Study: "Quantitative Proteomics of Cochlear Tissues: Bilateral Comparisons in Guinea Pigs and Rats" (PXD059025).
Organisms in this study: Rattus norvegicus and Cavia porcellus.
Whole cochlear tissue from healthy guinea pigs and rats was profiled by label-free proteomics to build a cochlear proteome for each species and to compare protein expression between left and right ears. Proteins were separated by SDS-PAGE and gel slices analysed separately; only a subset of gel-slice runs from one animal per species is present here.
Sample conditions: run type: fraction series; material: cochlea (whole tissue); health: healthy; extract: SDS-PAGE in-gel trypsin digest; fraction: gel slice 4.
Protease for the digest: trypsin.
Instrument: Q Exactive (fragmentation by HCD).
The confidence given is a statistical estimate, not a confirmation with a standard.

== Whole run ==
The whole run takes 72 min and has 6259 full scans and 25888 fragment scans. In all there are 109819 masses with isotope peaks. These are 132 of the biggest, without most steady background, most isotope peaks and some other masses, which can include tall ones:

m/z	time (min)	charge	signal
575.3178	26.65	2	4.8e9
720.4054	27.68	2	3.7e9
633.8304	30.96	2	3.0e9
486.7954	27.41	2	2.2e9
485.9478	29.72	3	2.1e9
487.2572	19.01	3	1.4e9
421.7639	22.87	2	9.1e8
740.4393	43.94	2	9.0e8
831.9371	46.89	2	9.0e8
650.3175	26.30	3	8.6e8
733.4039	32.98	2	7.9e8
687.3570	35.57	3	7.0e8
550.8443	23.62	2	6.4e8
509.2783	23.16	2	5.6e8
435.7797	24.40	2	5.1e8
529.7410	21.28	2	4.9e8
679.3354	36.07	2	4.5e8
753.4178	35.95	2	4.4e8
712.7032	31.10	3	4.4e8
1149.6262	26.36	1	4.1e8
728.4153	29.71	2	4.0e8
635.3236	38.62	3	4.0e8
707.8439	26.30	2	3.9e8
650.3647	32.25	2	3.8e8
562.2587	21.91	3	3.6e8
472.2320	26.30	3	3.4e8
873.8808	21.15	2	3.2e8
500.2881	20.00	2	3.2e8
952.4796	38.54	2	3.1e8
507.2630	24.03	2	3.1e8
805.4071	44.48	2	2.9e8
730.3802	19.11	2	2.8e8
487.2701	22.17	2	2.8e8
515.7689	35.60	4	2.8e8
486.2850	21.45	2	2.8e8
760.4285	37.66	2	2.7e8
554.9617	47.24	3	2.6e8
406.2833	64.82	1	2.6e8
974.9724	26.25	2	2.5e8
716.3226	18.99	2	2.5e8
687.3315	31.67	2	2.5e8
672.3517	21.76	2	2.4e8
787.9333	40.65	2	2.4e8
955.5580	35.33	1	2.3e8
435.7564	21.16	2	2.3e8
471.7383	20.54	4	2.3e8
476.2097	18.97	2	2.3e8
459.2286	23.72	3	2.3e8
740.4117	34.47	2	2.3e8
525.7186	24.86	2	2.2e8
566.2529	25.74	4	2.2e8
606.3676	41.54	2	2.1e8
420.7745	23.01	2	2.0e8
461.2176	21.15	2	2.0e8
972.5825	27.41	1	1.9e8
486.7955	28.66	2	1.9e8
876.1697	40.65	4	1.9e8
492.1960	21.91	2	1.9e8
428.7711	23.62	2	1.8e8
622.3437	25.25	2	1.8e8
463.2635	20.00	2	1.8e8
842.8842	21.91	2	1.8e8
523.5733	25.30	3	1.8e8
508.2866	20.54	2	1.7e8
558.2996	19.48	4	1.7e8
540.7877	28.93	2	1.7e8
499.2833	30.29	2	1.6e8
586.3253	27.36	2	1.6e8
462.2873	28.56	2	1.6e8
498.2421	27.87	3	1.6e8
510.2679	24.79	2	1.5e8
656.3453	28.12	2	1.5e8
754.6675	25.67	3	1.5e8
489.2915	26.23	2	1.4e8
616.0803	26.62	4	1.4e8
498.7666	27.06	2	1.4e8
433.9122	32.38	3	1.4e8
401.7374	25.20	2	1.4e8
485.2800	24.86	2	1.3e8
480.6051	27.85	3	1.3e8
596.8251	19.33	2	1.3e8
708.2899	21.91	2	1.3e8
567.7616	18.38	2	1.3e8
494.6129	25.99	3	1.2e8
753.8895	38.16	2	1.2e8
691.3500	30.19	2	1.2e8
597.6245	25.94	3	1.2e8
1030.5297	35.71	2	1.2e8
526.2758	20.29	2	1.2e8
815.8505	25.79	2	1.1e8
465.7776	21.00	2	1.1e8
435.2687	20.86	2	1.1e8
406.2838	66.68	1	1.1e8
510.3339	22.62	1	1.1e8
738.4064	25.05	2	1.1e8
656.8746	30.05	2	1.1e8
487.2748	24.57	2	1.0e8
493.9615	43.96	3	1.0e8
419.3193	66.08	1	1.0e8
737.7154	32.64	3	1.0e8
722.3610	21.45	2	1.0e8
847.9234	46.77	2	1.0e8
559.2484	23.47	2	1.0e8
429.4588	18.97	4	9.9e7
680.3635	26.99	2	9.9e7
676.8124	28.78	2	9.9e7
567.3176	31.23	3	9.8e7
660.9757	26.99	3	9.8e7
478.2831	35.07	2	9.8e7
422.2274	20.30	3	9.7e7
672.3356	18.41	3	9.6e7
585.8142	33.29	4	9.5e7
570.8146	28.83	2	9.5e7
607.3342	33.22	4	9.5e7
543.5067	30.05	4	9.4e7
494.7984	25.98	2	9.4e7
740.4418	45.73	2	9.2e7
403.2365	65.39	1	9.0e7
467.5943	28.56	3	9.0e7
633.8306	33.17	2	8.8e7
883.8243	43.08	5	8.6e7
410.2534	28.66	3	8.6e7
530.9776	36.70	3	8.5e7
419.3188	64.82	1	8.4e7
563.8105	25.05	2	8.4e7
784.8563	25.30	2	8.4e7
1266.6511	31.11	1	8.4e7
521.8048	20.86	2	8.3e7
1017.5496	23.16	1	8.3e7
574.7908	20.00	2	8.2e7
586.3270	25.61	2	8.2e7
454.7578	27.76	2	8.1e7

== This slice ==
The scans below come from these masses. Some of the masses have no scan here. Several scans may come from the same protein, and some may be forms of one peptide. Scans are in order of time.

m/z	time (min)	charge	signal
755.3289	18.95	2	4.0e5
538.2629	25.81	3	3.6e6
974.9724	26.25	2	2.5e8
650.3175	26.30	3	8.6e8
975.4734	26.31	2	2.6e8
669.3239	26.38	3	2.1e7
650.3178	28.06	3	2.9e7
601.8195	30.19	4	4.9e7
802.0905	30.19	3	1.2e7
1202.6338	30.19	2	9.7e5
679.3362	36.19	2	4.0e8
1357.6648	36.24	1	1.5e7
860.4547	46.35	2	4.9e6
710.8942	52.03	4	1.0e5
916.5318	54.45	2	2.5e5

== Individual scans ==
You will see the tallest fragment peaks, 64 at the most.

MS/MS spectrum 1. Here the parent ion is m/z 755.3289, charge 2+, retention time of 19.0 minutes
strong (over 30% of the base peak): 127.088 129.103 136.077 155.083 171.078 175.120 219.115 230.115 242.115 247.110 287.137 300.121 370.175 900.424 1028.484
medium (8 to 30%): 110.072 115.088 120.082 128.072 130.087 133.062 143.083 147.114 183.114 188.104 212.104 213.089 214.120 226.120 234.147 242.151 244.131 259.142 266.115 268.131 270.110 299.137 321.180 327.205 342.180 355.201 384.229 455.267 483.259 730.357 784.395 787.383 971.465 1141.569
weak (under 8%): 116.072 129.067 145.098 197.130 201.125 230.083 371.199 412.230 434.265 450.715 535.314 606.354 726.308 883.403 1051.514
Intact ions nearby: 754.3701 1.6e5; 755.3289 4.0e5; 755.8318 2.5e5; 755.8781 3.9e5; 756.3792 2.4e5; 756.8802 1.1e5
Peak annotations: {"y1 +N": 133.062, "y2 +P": 230.115, "y3 +G": 287.137, "b2 +AA": 143.083, "y2-H2O": 212.104, "y2-NH3": 213.089, "y3-NH3": 270.110, "a2": 115.088, "Imm-F": 120.082}
Match: AADKDNC(cam)FATEGPN
Chance of being right: 45%
Other contenders: none of these [55%]
Source protein: Albumin (Alb, P02770), if the peptide is right

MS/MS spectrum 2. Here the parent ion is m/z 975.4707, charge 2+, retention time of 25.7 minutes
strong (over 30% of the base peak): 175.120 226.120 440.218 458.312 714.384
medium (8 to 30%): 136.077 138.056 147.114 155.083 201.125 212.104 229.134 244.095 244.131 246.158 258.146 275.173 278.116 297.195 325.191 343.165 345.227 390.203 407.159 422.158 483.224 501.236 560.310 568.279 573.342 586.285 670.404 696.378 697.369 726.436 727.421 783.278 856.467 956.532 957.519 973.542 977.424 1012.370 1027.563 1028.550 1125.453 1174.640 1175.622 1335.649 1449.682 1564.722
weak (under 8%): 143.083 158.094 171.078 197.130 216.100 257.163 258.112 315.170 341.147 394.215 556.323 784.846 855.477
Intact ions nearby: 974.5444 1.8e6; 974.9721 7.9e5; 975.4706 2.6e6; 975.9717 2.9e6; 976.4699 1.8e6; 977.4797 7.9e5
Peak annotations: {"y1 +R": 175.120, "y2 +A": 246.158, "y3 +V": 345.227, "y4 +L": 458.312, "y5 +N(deam)": 573.342, "y6 +P": 670.404, "y7 +G": 727.421, "y8 +E": 856.467, "y9 +T": 957.519, "y10 +A": 1028.550, "y11 +F": 1175.622, "y12 +C(cam)": 1335.649, "y13 +N": 1449.682, "y14 +D": 1564.722, "b2 +AA": 143.083, "b3 +D": 258.112, "b5 +KD": 501.236, "y1-NH3": 158.094, "y2-NH3": 229.134, "y5-NH3": 556.323, "b5-H2O": 483.224, "int(ADK)": 315.170}
Match: AADKDNC(cam)FATEGPN(deam)LVAR
Chance of being right: 99%
Source protein: Albumin (Alb, P02770)

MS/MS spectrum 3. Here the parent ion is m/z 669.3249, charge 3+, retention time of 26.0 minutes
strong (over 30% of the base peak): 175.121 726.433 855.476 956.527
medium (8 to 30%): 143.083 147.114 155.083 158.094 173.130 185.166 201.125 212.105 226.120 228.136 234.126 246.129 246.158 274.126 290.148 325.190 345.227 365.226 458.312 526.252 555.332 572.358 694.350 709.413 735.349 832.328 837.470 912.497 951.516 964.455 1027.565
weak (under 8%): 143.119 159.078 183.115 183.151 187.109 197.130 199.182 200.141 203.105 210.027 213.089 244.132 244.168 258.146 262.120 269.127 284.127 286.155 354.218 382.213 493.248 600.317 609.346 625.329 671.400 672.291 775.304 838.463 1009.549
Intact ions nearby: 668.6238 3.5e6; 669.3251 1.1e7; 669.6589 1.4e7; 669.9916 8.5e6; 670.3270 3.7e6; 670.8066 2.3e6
Relative to scan 2, this peptide measures about 56.03 Da heavier. Shared peaks include scan 2's y1, y2, y3 and y4. Moved by the same mass: scan 2's y6 to 726.433 (y7 here).
Peak annotations: {"y1 +R": 175.121, "y2 +A": 246.158, "y3 +V": 345.227, "y4 +L": 458.312, "y5 +N": 572.358, "y7 +GP": 726.433, "y8 +E": 855.476, "y9 +T": 956.527, "y10 +A": 1027.565, "b7": 832.328, "y1-NH3": 158.094, "y5-NH3": 555.332, "y8-H2O": 837.470, "y10-H2O": 1009.549, "int(GP)": 155.083, "int(NL-CO)": 200.141, "int(PN)": 212.105, "int(NL)": 228.136, "int(DK)": 244.132, "int(GPN)": 269.127, "int(EGP)": 284.127, "int(PNL)": 325.190, "int(GPNL)": 382.213}
Match: (cam)-AADKDNC(cam)FATEGPNLVAR
Chance of being right: 50%
Other contenders: AADKD(cam)NC(cam)FATEGPNLVAR [10%]; AAD(cam)KDNC(cam)FATEGPNLVAR [10%]; AADK(cam)DNC(cam)FATEGPNLVAR [5%]; none of these [25%]
Source protein: Albumin (Alb, P02770), if the peptide is right

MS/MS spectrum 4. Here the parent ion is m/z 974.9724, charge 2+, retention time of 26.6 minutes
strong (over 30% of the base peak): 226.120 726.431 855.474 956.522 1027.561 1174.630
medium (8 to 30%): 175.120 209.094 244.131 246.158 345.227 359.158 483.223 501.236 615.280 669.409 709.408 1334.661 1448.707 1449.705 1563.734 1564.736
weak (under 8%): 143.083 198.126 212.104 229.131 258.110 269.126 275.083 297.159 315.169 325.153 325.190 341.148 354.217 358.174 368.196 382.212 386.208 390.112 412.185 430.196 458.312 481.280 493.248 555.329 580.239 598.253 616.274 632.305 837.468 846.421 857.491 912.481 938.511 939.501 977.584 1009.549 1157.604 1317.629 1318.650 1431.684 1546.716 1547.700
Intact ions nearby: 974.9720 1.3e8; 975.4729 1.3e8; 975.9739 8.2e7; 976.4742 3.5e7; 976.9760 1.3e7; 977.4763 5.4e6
Relative to scan 2, the neutral mass is about 1.00 Da lighter. Shared peaks include scan 2's b2, b3, b5, y1, y2, y3 and y4. Shifted by that mass: that scan's y6 to 669.409, y7 to 726.431, y8 to 855.474, y9 to 956.522, y10 to 1027.561.
Peak annotations: {"y1 +R": 175.120, "y2 +A": 246.158, "y3 +V": 345.227, "y4 +L": 458.312, "y6 +PN": 669.409, "y7 +G": 726.431, "y8 +E": 855.474, "y9 +T": 956.522, "y10 +A": 1027.561, "y11 +F": 1174.630, "y12 +C(cam)": 1334.661, "y13 +N": 1448.707, "y14 +D": 1563.734, "y15++ +K": 846.421, "b2 +AA": 143.083, "b3 +D": 258.110, "b4 +K": 386.208, "b5 +D": 501.236, "b6 +N": 615.280, "y2-NH3": 229.131, "y5-NH3": 555.329, "y7-NH3": 709.408, "y8-H2O": 837.468, "y9-H2O": 938.511, "y9-NH3": 939.501, "y10-H2O": 1009.549, "y11-NH3": 1157.604, "y12-NH3": 1317.629, "y13-NH3": 1431.684, "y14-NH3": 1546.716, "b4-H2O": 368.196, "b5-H2O": 483.223, "b6-NH3": 598.253, "int(PN)": 212.104, "int(DK)": 244.131, "int(GPN)": 269.126, "int(NC(cam))": 275.083, "int(ADK)": 315.169, "int(PNL)": 325.190, "int(KDN)": 358.174, "int(DKD)": 359.158, "int(GPNL)": 382.212, "int(DNC(cam))": 390.112, "int(ADKD)": 430.196, "y13 isotope": 1449.705, "y14 isotope": 1564.736}
Match: AADKDNC(cam)FATEGPNLVAR
Chance of being right: 99%
Source protein: Albumin (Alb, P02770)

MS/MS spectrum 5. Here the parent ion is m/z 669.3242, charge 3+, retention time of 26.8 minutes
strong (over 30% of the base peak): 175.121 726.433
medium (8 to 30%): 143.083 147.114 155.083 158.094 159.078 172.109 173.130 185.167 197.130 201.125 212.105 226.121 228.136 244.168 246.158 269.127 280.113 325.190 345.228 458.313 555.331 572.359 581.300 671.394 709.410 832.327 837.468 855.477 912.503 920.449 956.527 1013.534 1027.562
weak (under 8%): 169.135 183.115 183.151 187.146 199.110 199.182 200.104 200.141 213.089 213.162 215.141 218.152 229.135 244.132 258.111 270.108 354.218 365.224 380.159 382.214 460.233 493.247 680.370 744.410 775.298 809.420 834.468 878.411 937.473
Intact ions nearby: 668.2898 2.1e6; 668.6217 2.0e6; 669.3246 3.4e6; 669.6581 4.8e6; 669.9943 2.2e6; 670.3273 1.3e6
Relative to scan 4, the neutral mass is about 57.02 Da heavier. Shared peaks include scan 4's y1, y2, y3, y4, y7, y8, y9 and y10. Moved by the same mass: that scan's b2 to 200.104.
Peak annotations: {"y1 +R": 175.121, "y2 +A": 246.158, "y3 +V": 345.228, "y4 +L": 458.313, "y5 +N": 572.359, "y7 +GP": 726.433, "y8 +E": 855.477, "y9 +T": 956.527, "y10 +A": 1027.562, "b2 +(cam)-AA": 200.104, "b7": 832.327, "y1-NH3": 158.094, "y5-NH3": 555.331, "y7-NH3": 709.410, "y8-H2O": 837.468, "a2": 172.109, "int(GP)": 155.083, "int(LV-CO)": 185.167, "int(NL-CO)": 200.141, "int(PN)": 212.105, "int(LV)": 213.162, "int(NL)": 228.136, "int(DK)": 244.132, "int(GPN)": 269.127, "int(PNL)": 325.190, "int(GPNL)": 382.214}
Match: (cam)-AADKDNC(cam)FATEGPNLVAR
Chance of being right: 60%
Other contenders: AADKD(cam)NC(cam)FATEGPNLVAR [5%]; none of these [35%]
Source protein: Albumin (Alb, P02770), if the peptide is right

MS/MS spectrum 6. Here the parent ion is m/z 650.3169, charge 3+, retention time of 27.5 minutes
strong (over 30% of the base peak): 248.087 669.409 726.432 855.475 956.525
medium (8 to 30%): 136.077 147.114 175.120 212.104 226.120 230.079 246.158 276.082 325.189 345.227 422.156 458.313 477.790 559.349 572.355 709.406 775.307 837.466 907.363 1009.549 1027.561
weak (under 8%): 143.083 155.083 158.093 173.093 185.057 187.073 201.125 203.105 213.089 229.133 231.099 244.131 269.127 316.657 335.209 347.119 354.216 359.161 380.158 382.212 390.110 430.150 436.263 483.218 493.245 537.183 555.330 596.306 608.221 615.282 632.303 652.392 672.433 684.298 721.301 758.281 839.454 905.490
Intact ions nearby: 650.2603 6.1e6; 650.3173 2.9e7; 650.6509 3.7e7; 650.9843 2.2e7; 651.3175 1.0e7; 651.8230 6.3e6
The same neutral mass as scan 4, at another charge. Shared peaks include scan 4's y2, y3, y4, y6, y7, y8, y9 and y10.
Peak annotations: {"y1 +R": 175.120, "y2 +A": 246.158, "y3 +V": 345.227, "y4 +L": 458.313, "y5 +N": 572.355, "y6 +P": 669.409, "y6++": 335.209, "y7 +G": 726.432, "y8 +E": 855.475, "y9 +T": 956.525, "y10 +A": 1027.561, "b2 +AA": 143.083, "b6": 615.282, "b7 +C(cam)": 775.307, "y1-NH3": 158.093, "y2-NH3": 229.133, "y5-NH3": 555.330, "y7-NH3": 709.406, "y8-H2O": 837.466, "y10-H2O": 1009.549, "b7-NH3": 758.281, "int(GP)": 155.083, "int(AT)": 173.093, "int(AD)": 187.073, "int(TE-CO)": 203.105, "int(PN)": 212.104, "int(TE-H2O)": 213.089, "int(DN)": 230.079, "int(TE)": 231.099, "int(DK)": 244.131, "int(GPN)": 269.127, "int(PNL)": 325.189, "int(DKD)": 359.161, "int(GPNL)": 382.212, "int(DNC(cam))": 390.110, "int(NC(cam)F)": 422.156, "int(DNC(cam)F)": 537.183}
Match: AADKDNC(cam)FATEGPNLVAR
Chance of being right: 99%
Source protein: Albumin (Alb, P02770)

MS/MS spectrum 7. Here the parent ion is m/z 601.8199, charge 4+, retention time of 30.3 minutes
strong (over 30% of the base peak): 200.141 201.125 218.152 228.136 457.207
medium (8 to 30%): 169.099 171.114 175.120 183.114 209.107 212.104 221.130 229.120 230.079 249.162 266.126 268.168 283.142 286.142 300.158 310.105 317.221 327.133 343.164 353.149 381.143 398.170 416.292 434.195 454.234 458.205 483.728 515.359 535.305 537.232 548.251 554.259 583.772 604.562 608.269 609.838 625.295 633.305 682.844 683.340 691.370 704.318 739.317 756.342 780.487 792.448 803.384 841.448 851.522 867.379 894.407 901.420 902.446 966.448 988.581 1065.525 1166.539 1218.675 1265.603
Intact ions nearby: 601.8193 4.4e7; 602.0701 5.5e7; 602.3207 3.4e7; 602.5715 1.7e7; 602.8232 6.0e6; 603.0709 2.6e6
Peak annotations: {"y2 +AK": 218.152, "y3 +V": 317.221, "y4 +V": 416.292, "y5 +V": 515.359, "y8 +AHQ": 851.522, "y9 +H": 988.581, "y11 +TE": 1218.675, "y11++": 609.838, "y12++ +Y": 691.370, "b2 +NI": 228.136, "b3 +D": 343.164, "b4 +N": 457.207, "b5 +P": 554.259, "b6 +A": 625.295, "y2-NH3": 201.125, "b5-NH3": 537.232, "b6-NH3": 608.269, "a2": 200.141, "int(PA)": 169.099, "int(AV)": 171.114, "int(NP)": 212.104, "int(ID)": 229.120, "int(DN)": 230.079, "int(HQ)": 266.126, "int(PAV)": 268.168, "int(NPA)": 283.142, "int(VAD)": 286.142, "int(ADI)": 300.158, "int(DNP)": 327.133, "int(DNPA)": 398.170, "int(PAVAD)": 454.234}
Match: NIDNPAVADIYTEHAHQVVVAK
Chance of being right: 99%
Source protein: WD repeat-containing protein 1 (Wdr1, Q5RKI0)

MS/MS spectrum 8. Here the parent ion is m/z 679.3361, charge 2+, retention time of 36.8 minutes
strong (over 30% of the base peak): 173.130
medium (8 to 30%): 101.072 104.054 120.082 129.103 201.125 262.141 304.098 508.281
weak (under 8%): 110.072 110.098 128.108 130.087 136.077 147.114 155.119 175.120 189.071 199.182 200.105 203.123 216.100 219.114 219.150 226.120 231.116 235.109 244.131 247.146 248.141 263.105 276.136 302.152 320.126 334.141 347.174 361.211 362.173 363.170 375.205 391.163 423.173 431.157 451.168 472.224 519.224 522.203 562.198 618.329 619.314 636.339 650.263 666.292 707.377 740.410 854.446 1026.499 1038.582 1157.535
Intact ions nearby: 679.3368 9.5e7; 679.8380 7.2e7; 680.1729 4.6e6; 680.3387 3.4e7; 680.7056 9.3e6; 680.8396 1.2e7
Peak annotations: {"y1 +K": 147.114, "y2 +D": 262.141, "y3 +V": 361.211, "y4 +F": 508.281, "y5 +Q": 636.339, "y6 +A": 707.377, "y7 +F": 854.446, "y9 +GD": 1026.499, "y10 +M": 1157.535, "b2 +TV": 201.125, "y1-H2O": 129.103, "y1-NH3": 130.087, "y2-H2O": 244.131, "y5-H2O": 618.329, "y5-NH3": 619.314, "a2": 173.130, "int(MG)": 189.071, "int(AQ)": 200.105, "int(VM-CO)": 203.123, "int(FA)": 219.114, "int(FV-CO)": 219.150, "int(VM)": 231.116, "int(DF-CO)": 235.109, "int(FV)": 247.146, "int(QF-CO)": 248.141, "int(DF)": 263.105, "int(QF)": 276.136, "int(MGD)": 304.098, "int(GDF)": 320.126, "int(DFA)": 334.141, "int(FAQ)": 347.174, "int(FVD)": 362.173, "int(QFV)": 375.205, "int(GDFA)": 391.163, "int(MGDF)": 451.168, "Imm-Q": 101.072, "Imm-M": 104.054, "Imm-F": 120.082}
Match: TVMGDFAQFVDK
Chance of being right: 99%
Source protein: Albumin (Alb, P02770)

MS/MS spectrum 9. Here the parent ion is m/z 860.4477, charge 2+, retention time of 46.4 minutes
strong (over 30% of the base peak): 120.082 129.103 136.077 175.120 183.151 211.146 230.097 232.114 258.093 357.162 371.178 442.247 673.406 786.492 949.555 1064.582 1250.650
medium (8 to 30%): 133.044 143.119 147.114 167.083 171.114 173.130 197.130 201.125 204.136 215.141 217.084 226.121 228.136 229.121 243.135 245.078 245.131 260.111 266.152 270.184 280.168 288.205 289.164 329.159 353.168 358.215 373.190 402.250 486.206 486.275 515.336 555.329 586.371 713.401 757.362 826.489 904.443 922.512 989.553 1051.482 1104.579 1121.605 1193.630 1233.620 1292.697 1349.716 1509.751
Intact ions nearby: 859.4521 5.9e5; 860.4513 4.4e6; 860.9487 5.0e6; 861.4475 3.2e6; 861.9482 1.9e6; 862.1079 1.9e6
Peak annotations: {"y1 +R": 175.120, "y2 +N": 289.164, "y3 +L": 402.250, "y4 +I": 515.336, "y5 +A": 586.371, "y6 +S": 673.406, "y7 +L": 786.492, "y8 +Y": 949.555, "y9 +D(cam)": 1121.605, "y10 +E": 1250.650, "y11 +V": 1349.716, "y12 +C(cam)": 1509.751, "b2 +LP": 211.146, "b3 +C(cam)": 371.178, "y9-NH3": 1104.579, "y10-NH3": 1233.620, "b3-H2O": 353.168, "a2": 183.151, "int(PC(cam)V)": 357.162, "int(PC(cam)VE)": 486.206, "Imm-C(cam)": 133.044, "Imm-Y": 136.077}
Match: LPC(cam)VED(cam)YLSAILNR
Chance of being right: 65%
Other contenders: LPC(cam)VE(cam)DYLSAILNR [10%]; none of these [25%]
Source protein: Albumin (Alb, P02770), if the peptide is right

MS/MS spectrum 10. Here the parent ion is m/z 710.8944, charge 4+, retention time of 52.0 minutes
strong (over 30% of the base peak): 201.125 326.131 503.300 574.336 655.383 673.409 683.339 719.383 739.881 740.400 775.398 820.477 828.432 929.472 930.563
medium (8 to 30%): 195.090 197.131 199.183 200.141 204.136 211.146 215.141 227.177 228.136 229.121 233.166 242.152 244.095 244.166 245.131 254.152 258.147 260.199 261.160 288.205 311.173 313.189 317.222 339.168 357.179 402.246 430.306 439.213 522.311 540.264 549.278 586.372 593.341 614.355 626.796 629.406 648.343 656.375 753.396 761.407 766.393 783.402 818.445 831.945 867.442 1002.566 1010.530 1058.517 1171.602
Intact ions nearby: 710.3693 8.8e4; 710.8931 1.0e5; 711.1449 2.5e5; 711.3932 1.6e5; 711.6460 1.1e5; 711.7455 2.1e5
Peak annotations: {"y2 +LR": 288.205, "y4 +SQ": 503.300, "y5 +A": 574.336, "y6 +V": 673.409, "y7 +F": 820.477, "b2 +GH": 195.090, "b3 +M": 326.131, "b4 +L": 439.213, "b5 +T": 540.264, "b11++": 626.796, "b12++ +L": 683.339, "b13++ +L": 739.881, "b14++ +A": 775.398, "b15++ +I": 831.945, "y6-NH3": 656.375, "b14-H2O++": 766.393, "int(LT-H2O)": 197.131, "int(LL-CO)": 199.183, "int(SL)": 201.125, "int(LT)": 215.141, "int(LL)": 227.177, "int(LF-CO)": 233.166, "int(QL)": 242.152, "int(DQ)": 244.095, "int(VAS)": 258.147, "int(LF)": 261.160, "int(DQL)": 357.179}
Match: GHMLTPSERDQLLAIASSLFVASQLR
Chance of being right: 99%
Source protein: Propionyl-CoA carboxylase alpha chain, mitochondrial (Pcca, P14882)

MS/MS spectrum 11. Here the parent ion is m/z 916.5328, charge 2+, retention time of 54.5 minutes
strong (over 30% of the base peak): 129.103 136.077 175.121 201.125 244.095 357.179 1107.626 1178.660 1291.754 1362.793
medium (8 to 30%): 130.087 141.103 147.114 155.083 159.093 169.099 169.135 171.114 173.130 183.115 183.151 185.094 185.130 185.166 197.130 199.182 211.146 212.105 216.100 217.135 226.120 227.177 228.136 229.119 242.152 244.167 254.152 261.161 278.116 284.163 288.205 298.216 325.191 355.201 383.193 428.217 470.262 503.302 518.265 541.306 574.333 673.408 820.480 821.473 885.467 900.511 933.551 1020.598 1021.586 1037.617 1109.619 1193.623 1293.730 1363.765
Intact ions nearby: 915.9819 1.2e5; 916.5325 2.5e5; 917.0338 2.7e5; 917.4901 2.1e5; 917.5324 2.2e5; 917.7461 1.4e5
Compared with scan 10, this peptide measures about 1008.50 Da lighter. Recurring here: scan 10's y2, y4, y5, y6 and y7.
Peak annotations: {"y1 +R": 175.121, "y2 +L": 288.205, "y4 +SQ": 503.302, "y5 +A": 574.333, "y6 +V": 673.408, "y7 +F": 820.480, "y8 +L": 933.551, "y9 +S": 1020.598, "y10 +S": 1107.626, "y11 +A": 1178.660, "y12 +I": 1291.754, "y13 +A": 1362.793, "b2 +DQ": 244.095, "b3 +L": 357.179, "b4 +L": 470.262, "b5 +A": 541.306, "a2": 216.100, "int(VA)": 171.114, "int(SL-CO)": 173.130, "int(SL-H2O)": 183.115, "int(LA)": 185.130, "int(LL-CO)": 199.182, "int(SL)": 201.125, "int(LL)": 227.177, "int(QL)": 242.152, "int(LF)": 261.161, "int(LLA)": 298.216}
Match: DQLLAIASSLFVASQLR
Chance of being right: 99%
Source protein: Propionyl-CoA carboxylase alpha chain, mitochondrial (Pcca, P14882)

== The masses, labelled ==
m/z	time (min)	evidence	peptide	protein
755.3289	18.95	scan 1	AADKDNC(cam)FATEGPN (only a guess)	Alb, if the peptide is right
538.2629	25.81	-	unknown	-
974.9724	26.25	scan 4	AADKDNC(cam)FATEGPNLVAR	Alb
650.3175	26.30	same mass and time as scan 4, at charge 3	AADKDNC(cam)FATEGPNLVAR	Alb
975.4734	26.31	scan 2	AADKDNC(cam)FATEGPN(deam)LVAR	Alb
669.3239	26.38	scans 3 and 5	(cam)-AADKDNC(cam)FATEGPNLVAR (uncertain)	Alb, if the peptide is right
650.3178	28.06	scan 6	AADKDNC(cam)FATEGPNLVAR	Alb
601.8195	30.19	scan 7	NIDNPAVADIYTEHAHQVVVAK	Wdr1
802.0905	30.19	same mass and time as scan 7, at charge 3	NIDNPAVADIYTEHAHQVVVAK	Wdr1
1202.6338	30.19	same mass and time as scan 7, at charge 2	NIDNPAVADIYTEHAHQVVVAK	Wdr1
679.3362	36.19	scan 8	TVMGDFAQFVDK	Alb
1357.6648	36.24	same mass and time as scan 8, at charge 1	TVMGDFAQFVDK	Alb
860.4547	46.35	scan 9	LPC(cam)VED(cam)YLSAILNR (uncertain)	Alb, if the peptide is right
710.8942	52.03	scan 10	GHMLTPSERDQLLAIASSLFVASQLR	Pcca
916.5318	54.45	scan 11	DQLLAIASSLFVASQLR	Pcca

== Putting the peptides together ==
- Scans 2, 4, 6 and 8: 2 peptides of Albumin (Alb, P02770). These scans cover residues 570-581 and 585-602 of its 608 residues. Scans 1, 3, 5 and 9 may belong here too.
- Scans 10 and 11: 2 peptides of Propionyl-CoA carboxylase alpha chain, mitochondrial (Pcca, P14882). These scans cover residues 523-548 of its 737 residues.